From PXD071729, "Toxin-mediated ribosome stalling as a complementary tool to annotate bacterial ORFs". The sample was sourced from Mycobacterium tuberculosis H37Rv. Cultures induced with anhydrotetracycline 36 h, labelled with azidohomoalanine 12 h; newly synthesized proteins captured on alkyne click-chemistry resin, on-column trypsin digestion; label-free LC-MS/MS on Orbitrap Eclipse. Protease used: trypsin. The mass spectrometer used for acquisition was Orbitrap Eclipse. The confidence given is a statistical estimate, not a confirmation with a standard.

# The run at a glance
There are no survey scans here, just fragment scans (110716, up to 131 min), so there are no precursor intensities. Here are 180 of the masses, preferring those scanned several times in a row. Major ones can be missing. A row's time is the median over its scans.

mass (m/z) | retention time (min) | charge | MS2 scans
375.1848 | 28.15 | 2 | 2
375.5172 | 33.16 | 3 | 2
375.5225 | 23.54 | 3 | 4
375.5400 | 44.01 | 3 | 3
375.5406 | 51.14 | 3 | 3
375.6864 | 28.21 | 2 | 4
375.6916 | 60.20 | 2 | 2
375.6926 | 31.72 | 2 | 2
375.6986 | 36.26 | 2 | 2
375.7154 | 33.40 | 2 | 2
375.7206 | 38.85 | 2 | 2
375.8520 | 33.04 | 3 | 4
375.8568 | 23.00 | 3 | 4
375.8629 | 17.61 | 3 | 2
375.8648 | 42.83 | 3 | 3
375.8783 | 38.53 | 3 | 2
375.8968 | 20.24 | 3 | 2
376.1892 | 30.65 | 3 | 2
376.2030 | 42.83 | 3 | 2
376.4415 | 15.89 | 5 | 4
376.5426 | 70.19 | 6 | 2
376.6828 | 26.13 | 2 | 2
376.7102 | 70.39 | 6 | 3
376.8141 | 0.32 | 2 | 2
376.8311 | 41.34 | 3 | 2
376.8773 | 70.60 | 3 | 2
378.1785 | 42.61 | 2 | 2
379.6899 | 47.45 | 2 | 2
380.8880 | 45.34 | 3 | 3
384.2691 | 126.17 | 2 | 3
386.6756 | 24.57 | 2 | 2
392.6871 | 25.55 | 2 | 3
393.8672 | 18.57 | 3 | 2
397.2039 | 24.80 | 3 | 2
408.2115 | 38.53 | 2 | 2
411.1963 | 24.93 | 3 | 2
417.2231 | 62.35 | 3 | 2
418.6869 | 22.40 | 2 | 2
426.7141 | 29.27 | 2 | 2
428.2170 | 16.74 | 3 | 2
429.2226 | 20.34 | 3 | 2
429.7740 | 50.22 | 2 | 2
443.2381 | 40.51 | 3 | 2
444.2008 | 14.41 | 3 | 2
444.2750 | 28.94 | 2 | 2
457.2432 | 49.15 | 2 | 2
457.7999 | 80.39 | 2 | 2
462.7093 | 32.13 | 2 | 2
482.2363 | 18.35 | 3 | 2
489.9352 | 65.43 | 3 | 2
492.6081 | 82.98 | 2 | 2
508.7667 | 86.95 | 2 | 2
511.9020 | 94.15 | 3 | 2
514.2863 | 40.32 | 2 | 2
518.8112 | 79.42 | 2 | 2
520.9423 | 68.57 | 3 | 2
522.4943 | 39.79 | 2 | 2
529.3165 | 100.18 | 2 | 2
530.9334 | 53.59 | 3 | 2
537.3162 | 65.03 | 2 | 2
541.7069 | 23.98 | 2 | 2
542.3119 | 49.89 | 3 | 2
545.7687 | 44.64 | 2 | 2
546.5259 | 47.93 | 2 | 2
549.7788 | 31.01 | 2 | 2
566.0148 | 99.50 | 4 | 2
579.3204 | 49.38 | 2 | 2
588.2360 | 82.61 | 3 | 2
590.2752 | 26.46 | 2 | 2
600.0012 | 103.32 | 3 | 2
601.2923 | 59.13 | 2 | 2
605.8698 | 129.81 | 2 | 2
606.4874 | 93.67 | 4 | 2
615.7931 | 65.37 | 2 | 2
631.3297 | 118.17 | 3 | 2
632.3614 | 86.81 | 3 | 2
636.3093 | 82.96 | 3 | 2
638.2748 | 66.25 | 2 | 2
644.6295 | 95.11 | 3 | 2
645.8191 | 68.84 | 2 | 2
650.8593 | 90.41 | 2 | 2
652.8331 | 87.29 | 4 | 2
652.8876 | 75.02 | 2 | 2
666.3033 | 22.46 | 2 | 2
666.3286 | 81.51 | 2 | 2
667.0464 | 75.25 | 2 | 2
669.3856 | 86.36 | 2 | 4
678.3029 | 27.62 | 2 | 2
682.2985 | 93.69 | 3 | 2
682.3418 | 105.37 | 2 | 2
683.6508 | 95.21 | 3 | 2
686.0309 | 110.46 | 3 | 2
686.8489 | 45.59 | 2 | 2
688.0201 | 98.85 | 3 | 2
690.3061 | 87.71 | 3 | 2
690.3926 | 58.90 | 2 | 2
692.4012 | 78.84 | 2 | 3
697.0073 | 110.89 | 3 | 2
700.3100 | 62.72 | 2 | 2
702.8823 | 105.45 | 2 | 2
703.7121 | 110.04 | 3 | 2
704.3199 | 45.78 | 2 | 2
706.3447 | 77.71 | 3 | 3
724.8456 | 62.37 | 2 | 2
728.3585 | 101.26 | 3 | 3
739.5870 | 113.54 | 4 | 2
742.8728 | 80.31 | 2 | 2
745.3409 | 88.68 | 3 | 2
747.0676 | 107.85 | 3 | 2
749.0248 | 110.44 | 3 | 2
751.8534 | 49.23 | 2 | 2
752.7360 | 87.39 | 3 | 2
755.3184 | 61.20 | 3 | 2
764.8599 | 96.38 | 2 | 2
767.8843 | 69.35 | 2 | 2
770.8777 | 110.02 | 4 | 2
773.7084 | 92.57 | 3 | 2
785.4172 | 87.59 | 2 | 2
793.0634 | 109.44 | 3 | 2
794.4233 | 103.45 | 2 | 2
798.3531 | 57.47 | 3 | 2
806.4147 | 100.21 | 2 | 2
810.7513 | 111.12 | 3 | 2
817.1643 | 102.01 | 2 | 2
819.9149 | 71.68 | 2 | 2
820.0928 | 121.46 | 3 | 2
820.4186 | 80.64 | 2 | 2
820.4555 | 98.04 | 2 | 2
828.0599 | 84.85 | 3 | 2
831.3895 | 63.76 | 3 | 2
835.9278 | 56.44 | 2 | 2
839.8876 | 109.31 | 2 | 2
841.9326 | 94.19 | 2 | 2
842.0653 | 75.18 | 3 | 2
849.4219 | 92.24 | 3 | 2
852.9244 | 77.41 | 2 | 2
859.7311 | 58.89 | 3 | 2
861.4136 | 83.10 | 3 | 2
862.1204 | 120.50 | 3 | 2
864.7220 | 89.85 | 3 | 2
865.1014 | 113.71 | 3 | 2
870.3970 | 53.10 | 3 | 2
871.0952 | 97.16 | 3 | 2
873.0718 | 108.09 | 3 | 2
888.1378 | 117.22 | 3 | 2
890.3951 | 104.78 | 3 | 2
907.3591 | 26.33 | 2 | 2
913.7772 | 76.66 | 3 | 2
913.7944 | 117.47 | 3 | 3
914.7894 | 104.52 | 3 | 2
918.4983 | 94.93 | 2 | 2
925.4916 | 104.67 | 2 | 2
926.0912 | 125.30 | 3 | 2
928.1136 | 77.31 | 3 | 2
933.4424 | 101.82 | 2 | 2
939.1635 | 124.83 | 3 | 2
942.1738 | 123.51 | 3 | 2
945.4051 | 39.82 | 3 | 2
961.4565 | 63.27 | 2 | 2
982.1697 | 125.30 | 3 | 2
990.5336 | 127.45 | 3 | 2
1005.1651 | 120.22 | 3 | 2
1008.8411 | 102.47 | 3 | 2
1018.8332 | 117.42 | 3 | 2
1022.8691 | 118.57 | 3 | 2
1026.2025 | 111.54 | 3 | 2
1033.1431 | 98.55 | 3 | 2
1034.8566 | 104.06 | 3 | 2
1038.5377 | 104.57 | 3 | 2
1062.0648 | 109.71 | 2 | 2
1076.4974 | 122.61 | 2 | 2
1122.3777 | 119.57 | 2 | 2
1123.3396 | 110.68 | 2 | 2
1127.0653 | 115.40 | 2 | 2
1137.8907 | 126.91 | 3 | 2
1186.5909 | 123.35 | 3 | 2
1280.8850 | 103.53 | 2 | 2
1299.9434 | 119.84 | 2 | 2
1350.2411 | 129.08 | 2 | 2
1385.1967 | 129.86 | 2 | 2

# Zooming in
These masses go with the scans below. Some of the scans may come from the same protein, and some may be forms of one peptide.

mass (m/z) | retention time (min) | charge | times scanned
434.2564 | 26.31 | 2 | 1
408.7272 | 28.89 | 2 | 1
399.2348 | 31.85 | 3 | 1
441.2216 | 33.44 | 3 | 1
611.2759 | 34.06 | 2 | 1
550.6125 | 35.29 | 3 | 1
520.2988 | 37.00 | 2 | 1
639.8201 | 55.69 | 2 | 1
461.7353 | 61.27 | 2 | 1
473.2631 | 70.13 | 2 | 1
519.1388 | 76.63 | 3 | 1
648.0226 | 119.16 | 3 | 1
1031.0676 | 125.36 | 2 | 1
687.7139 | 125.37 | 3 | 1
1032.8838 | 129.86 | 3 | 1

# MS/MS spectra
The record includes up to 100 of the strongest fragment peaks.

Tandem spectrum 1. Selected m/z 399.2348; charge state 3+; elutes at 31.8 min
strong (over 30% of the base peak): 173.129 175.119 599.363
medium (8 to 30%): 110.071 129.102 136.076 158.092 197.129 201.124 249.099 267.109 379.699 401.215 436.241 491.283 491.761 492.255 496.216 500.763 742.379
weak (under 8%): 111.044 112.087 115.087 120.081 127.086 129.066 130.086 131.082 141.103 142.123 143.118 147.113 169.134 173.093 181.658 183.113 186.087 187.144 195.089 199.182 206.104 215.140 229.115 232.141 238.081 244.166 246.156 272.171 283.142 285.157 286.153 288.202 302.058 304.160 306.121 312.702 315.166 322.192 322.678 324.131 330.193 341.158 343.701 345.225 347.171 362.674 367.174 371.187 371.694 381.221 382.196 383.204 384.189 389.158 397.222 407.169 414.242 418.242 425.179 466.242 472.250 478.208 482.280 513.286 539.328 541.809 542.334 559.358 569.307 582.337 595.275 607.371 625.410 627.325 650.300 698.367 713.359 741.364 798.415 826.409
Candidates, best first:
#1 LTSAQAPPVRR: 0.85
From: ESX-5 secretion system protein EccC5 (eccC5, P9WNA5)
Peaks accounted for: 112.087 [R-NH3 immonium], 158.092 [y1-NH3], 175.119 [y1], 187.144 [a2], 197.129 [b2-H2O], 215.140 [b2], 312.702 [y5++], 482.280 [y9-H2O++], 491.283 [y9++], 541.809 [y10++], 607.371 [y5-NH3]

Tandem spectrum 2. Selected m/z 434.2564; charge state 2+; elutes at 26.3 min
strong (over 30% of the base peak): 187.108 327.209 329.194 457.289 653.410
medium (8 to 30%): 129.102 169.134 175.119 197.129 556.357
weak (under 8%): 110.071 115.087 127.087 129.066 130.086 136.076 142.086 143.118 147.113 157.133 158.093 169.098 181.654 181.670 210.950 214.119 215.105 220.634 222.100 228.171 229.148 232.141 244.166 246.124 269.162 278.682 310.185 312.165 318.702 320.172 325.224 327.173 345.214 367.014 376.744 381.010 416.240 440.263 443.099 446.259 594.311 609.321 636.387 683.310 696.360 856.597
Candidates, best first:
#1 DVPVKPGR: 0.99
From: ESX-5 secretion system protein EccC5 (eccC5, P9WNA5)
Peaks accounted for: 158.093 [y1-NH3], 169.134 [internal VP-CO], 175.119 [y1], 187.108 [a2], 197.129 [internal VP], 215.105 [b2], 220.634 [y4-NH3++], 228.171 [internal VK], 229.148 [y4++], 232.141 [y2], 278.682 [y5++], 312.165 [y3-NH3], 325.224 [internal PVK], 327.209 [y6++], 329.194 [y3], 376.744 [y7++], 440.263 [y4-NH3], 457.289 [y4], 556.357 [y5], 636.387 [y6-NH3], 653.410 [y6]

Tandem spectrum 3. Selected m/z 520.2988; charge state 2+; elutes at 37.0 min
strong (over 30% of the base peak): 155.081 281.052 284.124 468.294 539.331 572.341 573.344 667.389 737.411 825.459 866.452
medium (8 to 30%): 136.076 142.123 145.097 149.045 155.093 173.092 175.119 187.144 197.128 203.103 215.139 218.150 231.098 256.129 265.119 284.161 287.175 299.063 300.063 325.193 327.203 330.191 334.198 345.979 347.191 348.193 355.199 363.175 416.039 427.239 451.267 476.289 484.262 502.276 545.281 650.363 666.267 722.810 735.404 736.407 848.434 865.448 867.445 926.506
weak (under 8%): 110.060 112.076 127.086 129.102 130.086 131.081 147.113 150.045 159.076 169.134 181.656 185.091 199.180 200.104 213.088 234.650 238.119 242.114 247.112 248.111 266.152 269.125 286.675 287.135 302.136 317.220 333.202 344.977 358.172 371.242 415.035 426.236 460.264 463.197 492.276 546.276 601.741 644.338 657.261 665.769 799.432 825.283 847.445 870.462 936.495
Candidates, best first:
#1 LTSAQAPPVR: 0.99
From: ESX-5 secretion system protein EccC5 (eccC5, P9WNA5)
Peaks accounted for: 175.119 [y1], 187.144 [a2], 197.128 [b2-H2O], 215.139 [b2], 266.152 [internal APP], 269.125 [internal SAQ-H2O], 284.161 [b3-H2O], 287.135 [internal SAQ], 334.198 [y6++], 355.199 [b4-H2O], 358.172 [internal SAQA], 371.242 [y3], 451.267 [y4-NH3], 468.294 [y4], 539.331 [y5], 650.363 [y6-NH3], 667.389 [y6], 825.459 [y8], 926.506 [y9]
Probably co-isolated: ATEYPSAVAK/2 at m/z 518.77, with 147.113 [y1], 173.092 [b2], 218.150 [y2], 302.136 [b3], 317.220 [y3], 572.341 [y6], 735.404 [y7]

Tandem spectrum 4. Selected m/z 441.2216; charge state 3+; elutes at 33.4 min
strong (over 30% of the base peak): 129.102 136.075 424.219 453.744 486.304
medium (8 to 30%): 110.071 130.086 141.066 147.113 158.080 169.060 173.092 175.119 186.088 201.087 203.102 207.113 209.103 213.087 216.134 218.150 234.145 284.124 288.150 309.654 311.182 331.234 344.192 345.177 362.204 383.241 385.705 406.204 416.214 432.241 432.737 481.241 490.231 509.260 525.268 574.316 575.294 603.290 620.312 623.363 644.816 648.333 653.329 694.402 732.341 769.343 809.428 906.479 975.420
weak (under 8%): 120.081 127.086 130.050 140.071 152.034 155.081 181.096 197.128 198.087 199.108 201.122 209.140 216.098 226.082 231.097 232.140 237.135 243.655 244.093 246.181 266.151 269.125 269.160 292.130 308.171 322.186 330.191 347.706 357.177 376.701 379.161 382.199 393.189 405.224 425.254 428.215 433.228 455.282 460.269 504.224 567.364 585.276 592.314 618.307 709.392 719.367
Candidates, best first:
#1 ANTEPDAHPTLR: 0.99
From: Trehalase (Rv2402, P71741)
Peaks accounted for: 110.071 [H immonium], 169.060 [b2-NH3], 175.119 [y1], 186.088 [b2], 243.655 [y4++], 269.125 [b3-H2O], 284.124 [internal PDA], 347.706 [y6++], 453.744 [y8++], 486.304 [y4], 509.260 [y9-H2O++], 623.363 [y5], 694.402 [y6], 809.428 [y7], 906.479 [y8]

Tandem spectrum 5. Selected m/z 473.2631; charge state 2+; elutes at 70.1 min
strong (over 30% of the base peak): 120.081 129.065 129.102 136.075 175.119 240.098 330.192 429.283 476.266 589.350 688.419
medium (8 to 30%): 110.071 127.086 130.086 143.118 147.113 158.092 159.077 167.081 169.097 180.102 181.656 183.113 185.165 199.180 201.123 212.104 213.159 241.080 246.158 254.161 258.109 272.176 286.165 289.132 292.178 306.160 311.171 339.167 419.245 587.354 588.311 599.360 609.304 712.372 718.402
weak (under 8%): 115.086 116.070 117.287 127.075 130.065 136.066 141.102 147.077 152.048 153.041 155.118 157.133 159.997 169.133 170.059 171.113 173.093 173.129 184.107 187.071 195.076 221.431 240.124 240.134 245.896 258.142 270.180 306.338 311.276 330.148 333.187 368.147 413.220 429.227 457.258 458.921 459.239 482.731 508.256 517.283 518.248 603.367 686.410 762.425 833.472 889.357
Candidates, best first:
#1 EQVLGLMR: 0.99
From: ESX-5 secretion system protein EccC5 (eccC5, P9WNA5)
Peaks accounted for: 158.092 [y1-NH3], 175.119 [y1], 240.098 [b2-H2O], 241.080 [b2-NH3], 258.109 [b2], 270.180 [internal VLG], 289.132 [y2-NH3], 306.160 [y2], 339.167 [b3-H2O], 419.245 [y3], 459.239 [y4-NH3], 476.266 [y4], 589.350 [y5], 688.419 [y6]

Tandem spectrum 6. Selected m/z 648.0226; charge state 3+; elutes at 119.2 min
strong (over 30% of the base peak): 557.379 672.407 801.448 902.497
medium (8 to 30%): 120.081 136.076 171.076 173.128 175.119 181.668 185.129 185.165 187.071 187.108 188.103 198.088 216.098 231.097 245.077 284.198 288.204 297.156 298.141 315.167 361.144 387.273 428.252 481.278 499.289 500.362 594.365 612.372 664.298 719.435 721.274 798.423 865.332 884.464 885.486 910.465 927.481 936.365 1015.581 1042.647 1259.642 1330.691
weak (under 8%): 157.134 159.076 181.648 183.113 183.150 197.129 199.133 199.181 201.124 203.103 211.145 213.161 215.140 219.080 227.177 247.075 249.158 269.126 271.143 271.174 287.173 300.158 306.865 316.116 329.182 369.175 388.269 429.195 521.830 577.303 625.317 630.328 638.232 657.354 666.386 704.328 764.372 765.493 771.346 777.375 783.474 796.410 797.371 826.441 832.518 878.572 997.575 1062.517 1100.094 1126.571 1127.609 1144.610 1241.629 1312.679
Candidates, best first:
#1 NTVLAIADELTEDGLVLR: 0.99
From: Trehalase (Rv2402, P71741)
Peaks accounted for: 157.134 [internal LA-CO], 159.076 [internal AD-CO], 173.128 [internal TV-CO], 175.119 [y1], 183.113 [internal TV-H2O], 185.129 [internal LA], 185.165 [internal VL-CO], 187.071 [internal AD], 188.103 [a2], 197.129 [internal LT-H2O], 198.088 [b2-H2O], 201.124 [internal TV], 203.103 [internal TE-CO], 213.161 [internal VL], 215.140 [internal LT], 216.098 [b2], 231.097 [internal TE], 245.077 [internal DE], 271.174 [y2-NH3], 284.198 [internal VLA], 287.173 [a3], 288.204 [y2], 297.156 [b3-H2O], 298.141 [b3-NH3], 300.158 [internal IAD], 315.167 [b3], 316.116 [internal ADE], 387.273 [y3], 428.252 [b4], 481.278 [b5-H2O], 499.289 [b5], 500.362 [y4], 557.379 [y5], 594.365 [b6-H2O], 612.372 [b6], 630.328 [y11++], 666.386 [b7-NH3], 672.407 [y6], 801.448 [y7], 902.497 [y8], 927.481 [b9], 997.575 [y9-H2O], 1015.581 [y9], 1241.629 [y11-H2O], 1259.642 [y11], 1312.679 [y12-H2O], 1330.691 [y12]

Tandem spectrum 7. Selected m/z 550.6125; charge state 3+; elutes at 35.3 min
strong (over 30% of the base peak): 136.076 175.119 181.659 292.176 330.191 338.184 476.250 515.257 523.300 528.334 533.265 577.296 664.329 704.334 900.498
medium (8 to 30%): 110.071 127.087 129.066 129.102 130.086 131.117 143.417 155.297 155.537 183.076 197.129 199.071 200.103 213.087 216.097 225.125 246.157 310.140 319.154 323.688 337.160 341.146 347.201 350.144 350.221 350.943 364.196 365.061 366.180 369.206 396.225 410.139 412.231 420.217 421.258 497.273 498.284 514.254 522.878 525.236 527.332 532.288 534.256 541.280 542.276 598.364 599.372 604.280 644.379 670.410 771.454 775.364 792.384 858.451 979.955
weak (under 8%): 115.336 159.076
Candidates, best first:
#1 VLHAQPPDQSTETAR: 0.99
From: Trehalase (Rv2402, P71741)
Peaks accounted for: 110.071 [H immonium], 175.119 [y1], 246.157 [y2], 310.140 [internal PPD], 323.688 [b6++], 337.160 [internal HAQ], 341.146 [internal PDQ], 347.201 [y3], 350.221 [b3], 421.258 [b4], 476.250 [y4], 525.236 [internal PPDQS], 532.288 [b5-NH3], 577.296 [y5], 664.329 [y6], 775.364 [y7-NH3], 792.384 [y7], 858.451 [b8]

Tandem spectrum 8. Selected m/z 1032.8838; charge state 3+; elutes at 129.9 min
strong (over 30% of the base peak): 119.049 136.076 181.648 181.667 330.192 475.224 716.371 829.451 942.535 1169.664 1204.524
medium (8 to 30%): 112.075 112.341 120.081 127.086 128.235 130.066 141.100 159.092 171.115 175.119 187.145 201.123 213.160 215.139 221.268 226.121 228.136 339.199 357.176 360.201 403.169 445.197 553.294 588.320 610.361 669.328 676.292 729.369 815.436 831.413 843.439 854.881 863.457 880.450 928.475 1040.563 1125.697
Candidates, best first: no reliable match

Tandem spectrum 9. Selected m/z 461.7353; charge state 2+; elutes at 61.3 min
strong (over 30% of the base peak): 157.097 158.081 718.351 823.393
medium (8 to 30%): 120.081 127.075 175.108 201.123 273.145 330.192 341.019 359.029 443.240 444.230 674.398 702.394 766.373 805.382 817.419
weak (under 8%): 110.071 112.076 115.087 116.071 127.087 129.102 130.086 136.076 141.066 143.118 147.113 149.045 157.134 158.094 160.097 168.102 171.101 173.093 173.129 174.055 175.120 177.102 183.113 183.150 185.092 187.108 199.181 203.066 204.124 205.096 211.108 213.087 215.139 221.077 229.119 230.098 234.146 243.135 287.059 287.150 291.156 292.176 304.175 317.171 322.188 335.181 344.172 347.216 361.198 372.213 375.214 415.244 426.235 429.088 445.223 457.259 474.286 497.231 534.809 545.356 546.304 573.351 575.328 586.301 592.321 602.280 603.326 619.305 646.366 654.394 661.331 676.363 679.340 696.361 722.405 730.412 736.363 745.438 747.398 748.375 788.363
Candidates, best first:
#1 VGFRLEDS: 0.99
From: Conserved protein (Rv1498A, I6XY36)
Peaks accounted for: 120.081 [F immonium], 129.102 [a2], 157.097 [b2], 203.066 [y2-H2O], 221.077 [y2], 361.198 [internal GFR], 443.240 [b4-NH3], 474.286 [internal GFRL], 545.356 [a5], 546.304 [internal FRLE], 573.351 [b5], 602.280 [y5-NH3], 619.305 [y5], 674.398 [a6], 702.394 [b6], 766.373 [y6], 805.382 [y7-H2O], 817.419 [b7], 823.393 [y7]

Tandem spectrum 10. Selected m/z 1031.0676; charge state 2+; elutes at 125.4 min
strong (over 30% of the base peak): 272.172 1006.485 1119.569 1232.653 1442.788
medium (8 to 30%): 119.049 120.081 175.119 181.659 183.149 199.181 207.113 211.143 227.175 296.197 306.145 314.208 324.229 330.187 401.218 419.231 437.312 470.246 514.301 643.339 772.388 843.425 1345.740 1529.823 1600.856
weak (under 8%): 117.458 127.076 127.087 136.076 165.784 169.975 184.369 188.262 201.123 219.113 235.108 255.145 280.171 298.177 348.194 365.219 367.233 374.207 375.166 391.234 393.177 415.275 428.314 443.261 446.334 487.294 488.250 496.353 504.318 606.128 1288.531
Candidates, best first:
#1 LLSFASPLLLYAEEIEPR: 0.99
From: Trehalase (Rv2402, P71741)
Peaks accounted for: 120.081 [F immonium], 136.076 [Y immonium], 175.119 [y1], 183.149 [internal PL-CO], 199.181 [a2], 201.123 [internal LS], 207.113 [internal SF-CO], 211.143 [internal PL], 219.113 [internal FA], 227.175 [b2], 235.108 [internal SF], 255.145 [y2-NH3], 272.172 [y2], 296.197 [b3-H2O], 298.177 [internal SPL], 306.145 [internal SFA], 314.208 [b3], 324.229 [internal PLL], 348.194 [internal LSF], 393.177 [internal SFAS], 401.218 [y3], 419.231 [internal LSFA], 437.312 [internal PLLL], 443.261 [b4-H2O], 514.301 [y4], 643.339 [y5], 772.388 [y6], 843.425 [y7], 1006.485 [y8], 1119.569 [y9], 1232.653 [y10], 1345.740 [y11], 1442.788 [y12], 1529.823 [y13], 1600.856 [y14]

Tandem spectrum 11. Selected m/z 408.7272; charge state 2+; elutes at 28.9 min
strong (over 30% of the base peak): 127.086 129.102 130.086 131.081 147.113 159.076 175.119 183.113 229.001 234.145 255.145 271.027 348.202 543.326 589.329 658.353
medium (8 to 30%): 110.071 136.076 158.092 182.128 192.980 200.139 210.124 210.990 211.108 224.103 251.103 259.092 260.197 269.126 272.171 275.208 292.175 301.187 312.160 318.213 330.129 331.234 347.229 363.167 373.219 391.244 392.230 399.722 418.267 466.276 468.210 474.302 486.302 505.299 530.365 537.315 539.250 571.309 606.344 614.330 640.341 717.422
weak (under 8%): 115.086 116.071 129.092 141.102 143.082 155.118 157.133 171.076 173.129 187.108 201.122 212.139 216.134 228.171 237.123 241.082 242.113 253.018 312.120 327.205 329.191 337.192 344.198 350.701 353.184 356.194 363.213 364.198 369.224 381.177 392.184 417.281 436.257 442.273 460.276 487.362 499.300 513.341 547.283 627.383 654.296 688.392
Candidates, best first:
#1 QVEEAIK: 0.99
From: Trehalase (Rv2402, P71741)
Peaks accounted for: 129.102 [y1-H2O], 130.086 [y1-NH3], 147.113 [y1], 200.139 [a2], 210.124 [b2-H2O], 211.108 [b2-NH3], 260.197 [y2], 331.234 [y3], 399.722 [precursor-H2O++], 442.273 [y4-H2O], 460.276 [y4], 468.210 [b4-H2O], 539.250 [b5-H2O], 571.309 [y5-H2O], 589.329 [y5], 688.392 [y6]
Probably co-isolated: SADGLTPR/2 at m/z 408.71, with 159.076 [b2], 175.119 [y1], 272.171 [y2], 373.219 [y3], 486.302 [y4], 543.326 [y5], 658.353 [y6]

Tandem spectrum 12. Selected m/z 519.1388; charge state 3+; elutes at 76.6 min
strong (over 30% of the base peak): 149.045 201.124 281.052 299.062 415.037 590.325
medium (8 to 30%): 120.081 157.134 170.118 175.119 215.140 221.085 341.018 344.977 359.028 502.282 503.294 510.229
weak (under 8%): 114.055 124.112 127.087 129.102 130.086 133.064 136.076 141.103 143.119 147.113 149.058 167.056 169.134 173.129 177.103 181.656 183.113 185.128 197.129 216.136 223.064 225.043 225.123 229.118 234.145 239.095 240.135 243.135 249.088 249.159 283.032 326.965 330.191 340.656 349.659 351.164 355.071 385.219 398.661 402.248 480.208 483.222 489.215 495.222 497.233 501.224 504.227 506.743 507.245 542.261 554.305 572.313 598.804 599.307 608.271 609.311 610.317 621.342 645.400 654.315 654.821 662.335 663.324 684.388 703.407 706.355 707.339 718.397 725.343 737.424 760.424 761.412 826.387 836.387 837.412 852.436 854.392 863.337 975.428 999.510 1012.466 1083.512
Candidates, best first: no peptide assigned

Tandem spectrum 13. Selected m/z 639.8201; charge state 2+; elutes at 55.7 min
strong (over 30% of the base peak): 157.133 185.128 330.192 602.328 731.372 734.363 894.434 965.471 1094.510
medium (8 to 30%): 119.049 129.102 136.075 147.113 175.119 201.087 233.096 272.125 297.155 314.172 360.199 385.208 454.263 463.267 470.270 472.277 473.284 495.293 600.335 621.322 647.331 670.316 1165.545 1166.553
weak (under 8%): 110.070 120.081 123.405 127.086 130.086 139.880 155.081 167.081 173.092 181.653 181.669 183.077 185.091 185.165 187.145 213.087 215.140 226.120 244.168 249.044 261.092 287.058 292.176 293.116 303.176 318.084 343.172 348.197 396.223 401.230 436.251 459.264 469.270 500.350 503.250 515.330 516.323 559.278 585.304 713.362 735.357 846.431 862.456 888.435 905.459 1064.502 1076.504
Candidates, best first:
#1 LAEAYEEIGQR: 0.99
From: ESX-5 secretion system protein EccC5 (eccC5, P9WNA5)
Peaks accounted for: 136.075 [Y immonium], 157.133 [a2], 173.092 [internal AE-CO], 175.119 [y1], 183.077 [internal AE-H2O], 185.128 [b2], 201.087 [internal AE], 272.125 [internal AEA], 293.116 [internal YE], 303.176 [y2], 314.172 [b3], 343.172 [y3-NH3], 360.199 [y3], 385.208 [b4], 473.284 [y4], 585.304 [y5-NH3], 602.328 [y5], 713.362 [y6-H2O], 731.372 [y6], 894.434 [y7], 965.471 [y8], 1076.504 [y9-H2O], 1094.510 [y9], 1165.545 [y10], 1166.553 [y10 13C]

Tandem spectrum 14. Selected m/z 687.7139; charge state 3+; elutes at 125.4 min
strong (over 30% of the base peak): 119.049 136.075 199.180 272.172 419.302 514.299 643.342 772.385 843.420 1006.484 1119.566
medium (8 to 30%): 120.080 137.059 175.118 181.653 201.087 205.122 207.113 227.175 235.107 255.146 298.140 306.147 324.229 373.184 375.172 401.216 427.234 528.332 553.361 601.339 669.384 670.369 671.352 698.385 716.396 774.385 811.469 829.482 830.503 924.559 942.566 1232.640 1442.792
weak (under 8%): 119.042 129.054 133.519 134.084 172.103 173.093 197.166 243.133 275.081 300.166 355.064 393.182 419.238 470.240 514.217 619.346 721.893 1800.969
Same neutral mass as scan 10, at another charge and at about the same time. Shared peaks include that scan's y4, y5, y6, y7, y8, y9, y10 and y12.
Candidates, best first:
#1 LLSFASPLLLYAEEIEPR: 0.99
From: Trehalase (Rv2402, P71741)
Peaks accounted for: 120.080 [F immonium], 136.075 [Y immonium], 173.093 [internal AE-CO], 175.118 [y1], 199.180 [a2], 201.087 [internal AE], 207.113 [internal SF-CO], 227.175 [b2], 235.107 [internal SF], 243.133 [internal EI], 255.146 [y2-NH3], 272.172 [y2], 306.147 [internal SFA], 324.229 [internal PLL], 401.216 [y3], 514.299 [y4], 601.339 [b6-H2O], 619.346 [b6], 643.342 [y5], 698.385 [b7-H2O], 716.396 [b7], 721.893 [y12++], 772.385 [y6], 811.469 [b8-H2O], 829.482 [b8], 843.420 [y7], 924.559 [b9-H2O], 942.566 [b9], 1006.484 [y8], 1119.566 [y9], 1232.640 [y10], 1442.792 [y12]

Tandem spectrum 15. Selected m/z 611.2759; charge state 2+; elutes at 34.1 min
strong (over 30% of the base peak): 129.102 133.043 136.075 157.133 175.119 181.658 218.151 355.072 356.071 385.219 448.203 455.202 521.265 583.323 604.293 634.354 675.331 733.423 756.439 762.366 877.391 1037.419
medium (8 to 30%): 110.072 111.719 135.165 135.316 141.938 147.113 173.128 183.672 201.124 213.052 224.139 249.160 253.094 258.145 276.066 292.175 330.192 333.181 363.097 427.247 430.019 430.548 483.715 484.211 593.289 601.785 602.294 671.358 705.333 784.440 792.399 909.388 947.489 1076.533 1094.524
Candidates, best first:
#1 AIC(cam)DSAGVDDAK: 0.99
From: ESX-5 secretion system protein EccC5 (eccC5, P9WNA5)
Peaks accounted for: 129.102 [y1-H2O], 133.043 [C(cam) immonium], 147.113 [y1], 157.133 [a2], 201.124 [y2-NH3], 218.151 [y2], 333.181 [y3], 363.097 [internal C(cam)DS], 448.203 [y4], 604.293 [y6], 675.331 [y7], 762.366 [y8], 877.391 [y9], 1037.419 [y10]

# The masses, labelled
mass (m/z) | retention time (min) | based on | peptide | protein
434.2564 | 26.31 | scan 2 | DVPVKPGR | eccC5
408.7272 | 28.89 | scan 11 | QVEEAIK | Rv2402
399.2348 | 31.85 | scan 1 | LTSAQAPPVRR | eccC5
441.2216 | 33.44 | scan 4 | ANTEPDAHPTLR | Rv2402
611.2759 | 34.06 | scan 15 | AIC(cam)DSAGVDDAK | eccC5
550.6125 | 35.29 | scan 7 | VLHAQPPDQSTETAR | Rv2402
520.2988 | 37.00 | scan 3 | LTSAQAPPVR | eccC5
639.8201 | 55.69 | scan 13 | LAEAYEEIGQR | eccC5
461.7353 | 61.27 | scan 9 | VGFRLEDS | Conserved protein (I6XY36)
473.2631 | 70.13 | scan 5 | EQVLGLMR | eccC5
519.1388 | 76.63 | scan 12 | unknown | -
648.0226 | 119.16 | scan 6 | NTVLAIADELTEDGLVLR | Rv2402
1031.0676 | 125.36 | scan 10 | LLSFASPLLLYAEEIEPR | Rv2402
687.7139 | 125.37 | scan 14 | LLSFASPLLLYAEEIEPR | Rv2402
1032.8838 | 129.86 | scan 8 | unknown | -

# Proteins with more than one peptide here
- Scans 1, 2, 3, 5, 13 and 15: 6 peptides of ESX-5 secretion system protein EccC5 (eccC5, P9WNA5). These scans cover residues 228-235, 416-426, 577-588, 1061-1068 and 1115-1125 of its 1391 residues.
- Scans 4, 6, 7, 10, 11 and 14: 5 peptides of Trehalase (Rv2402, P71741). These scans cover residues 2-16, 211-222, 450-456, 558-575 and 619-636 of its 680 residues.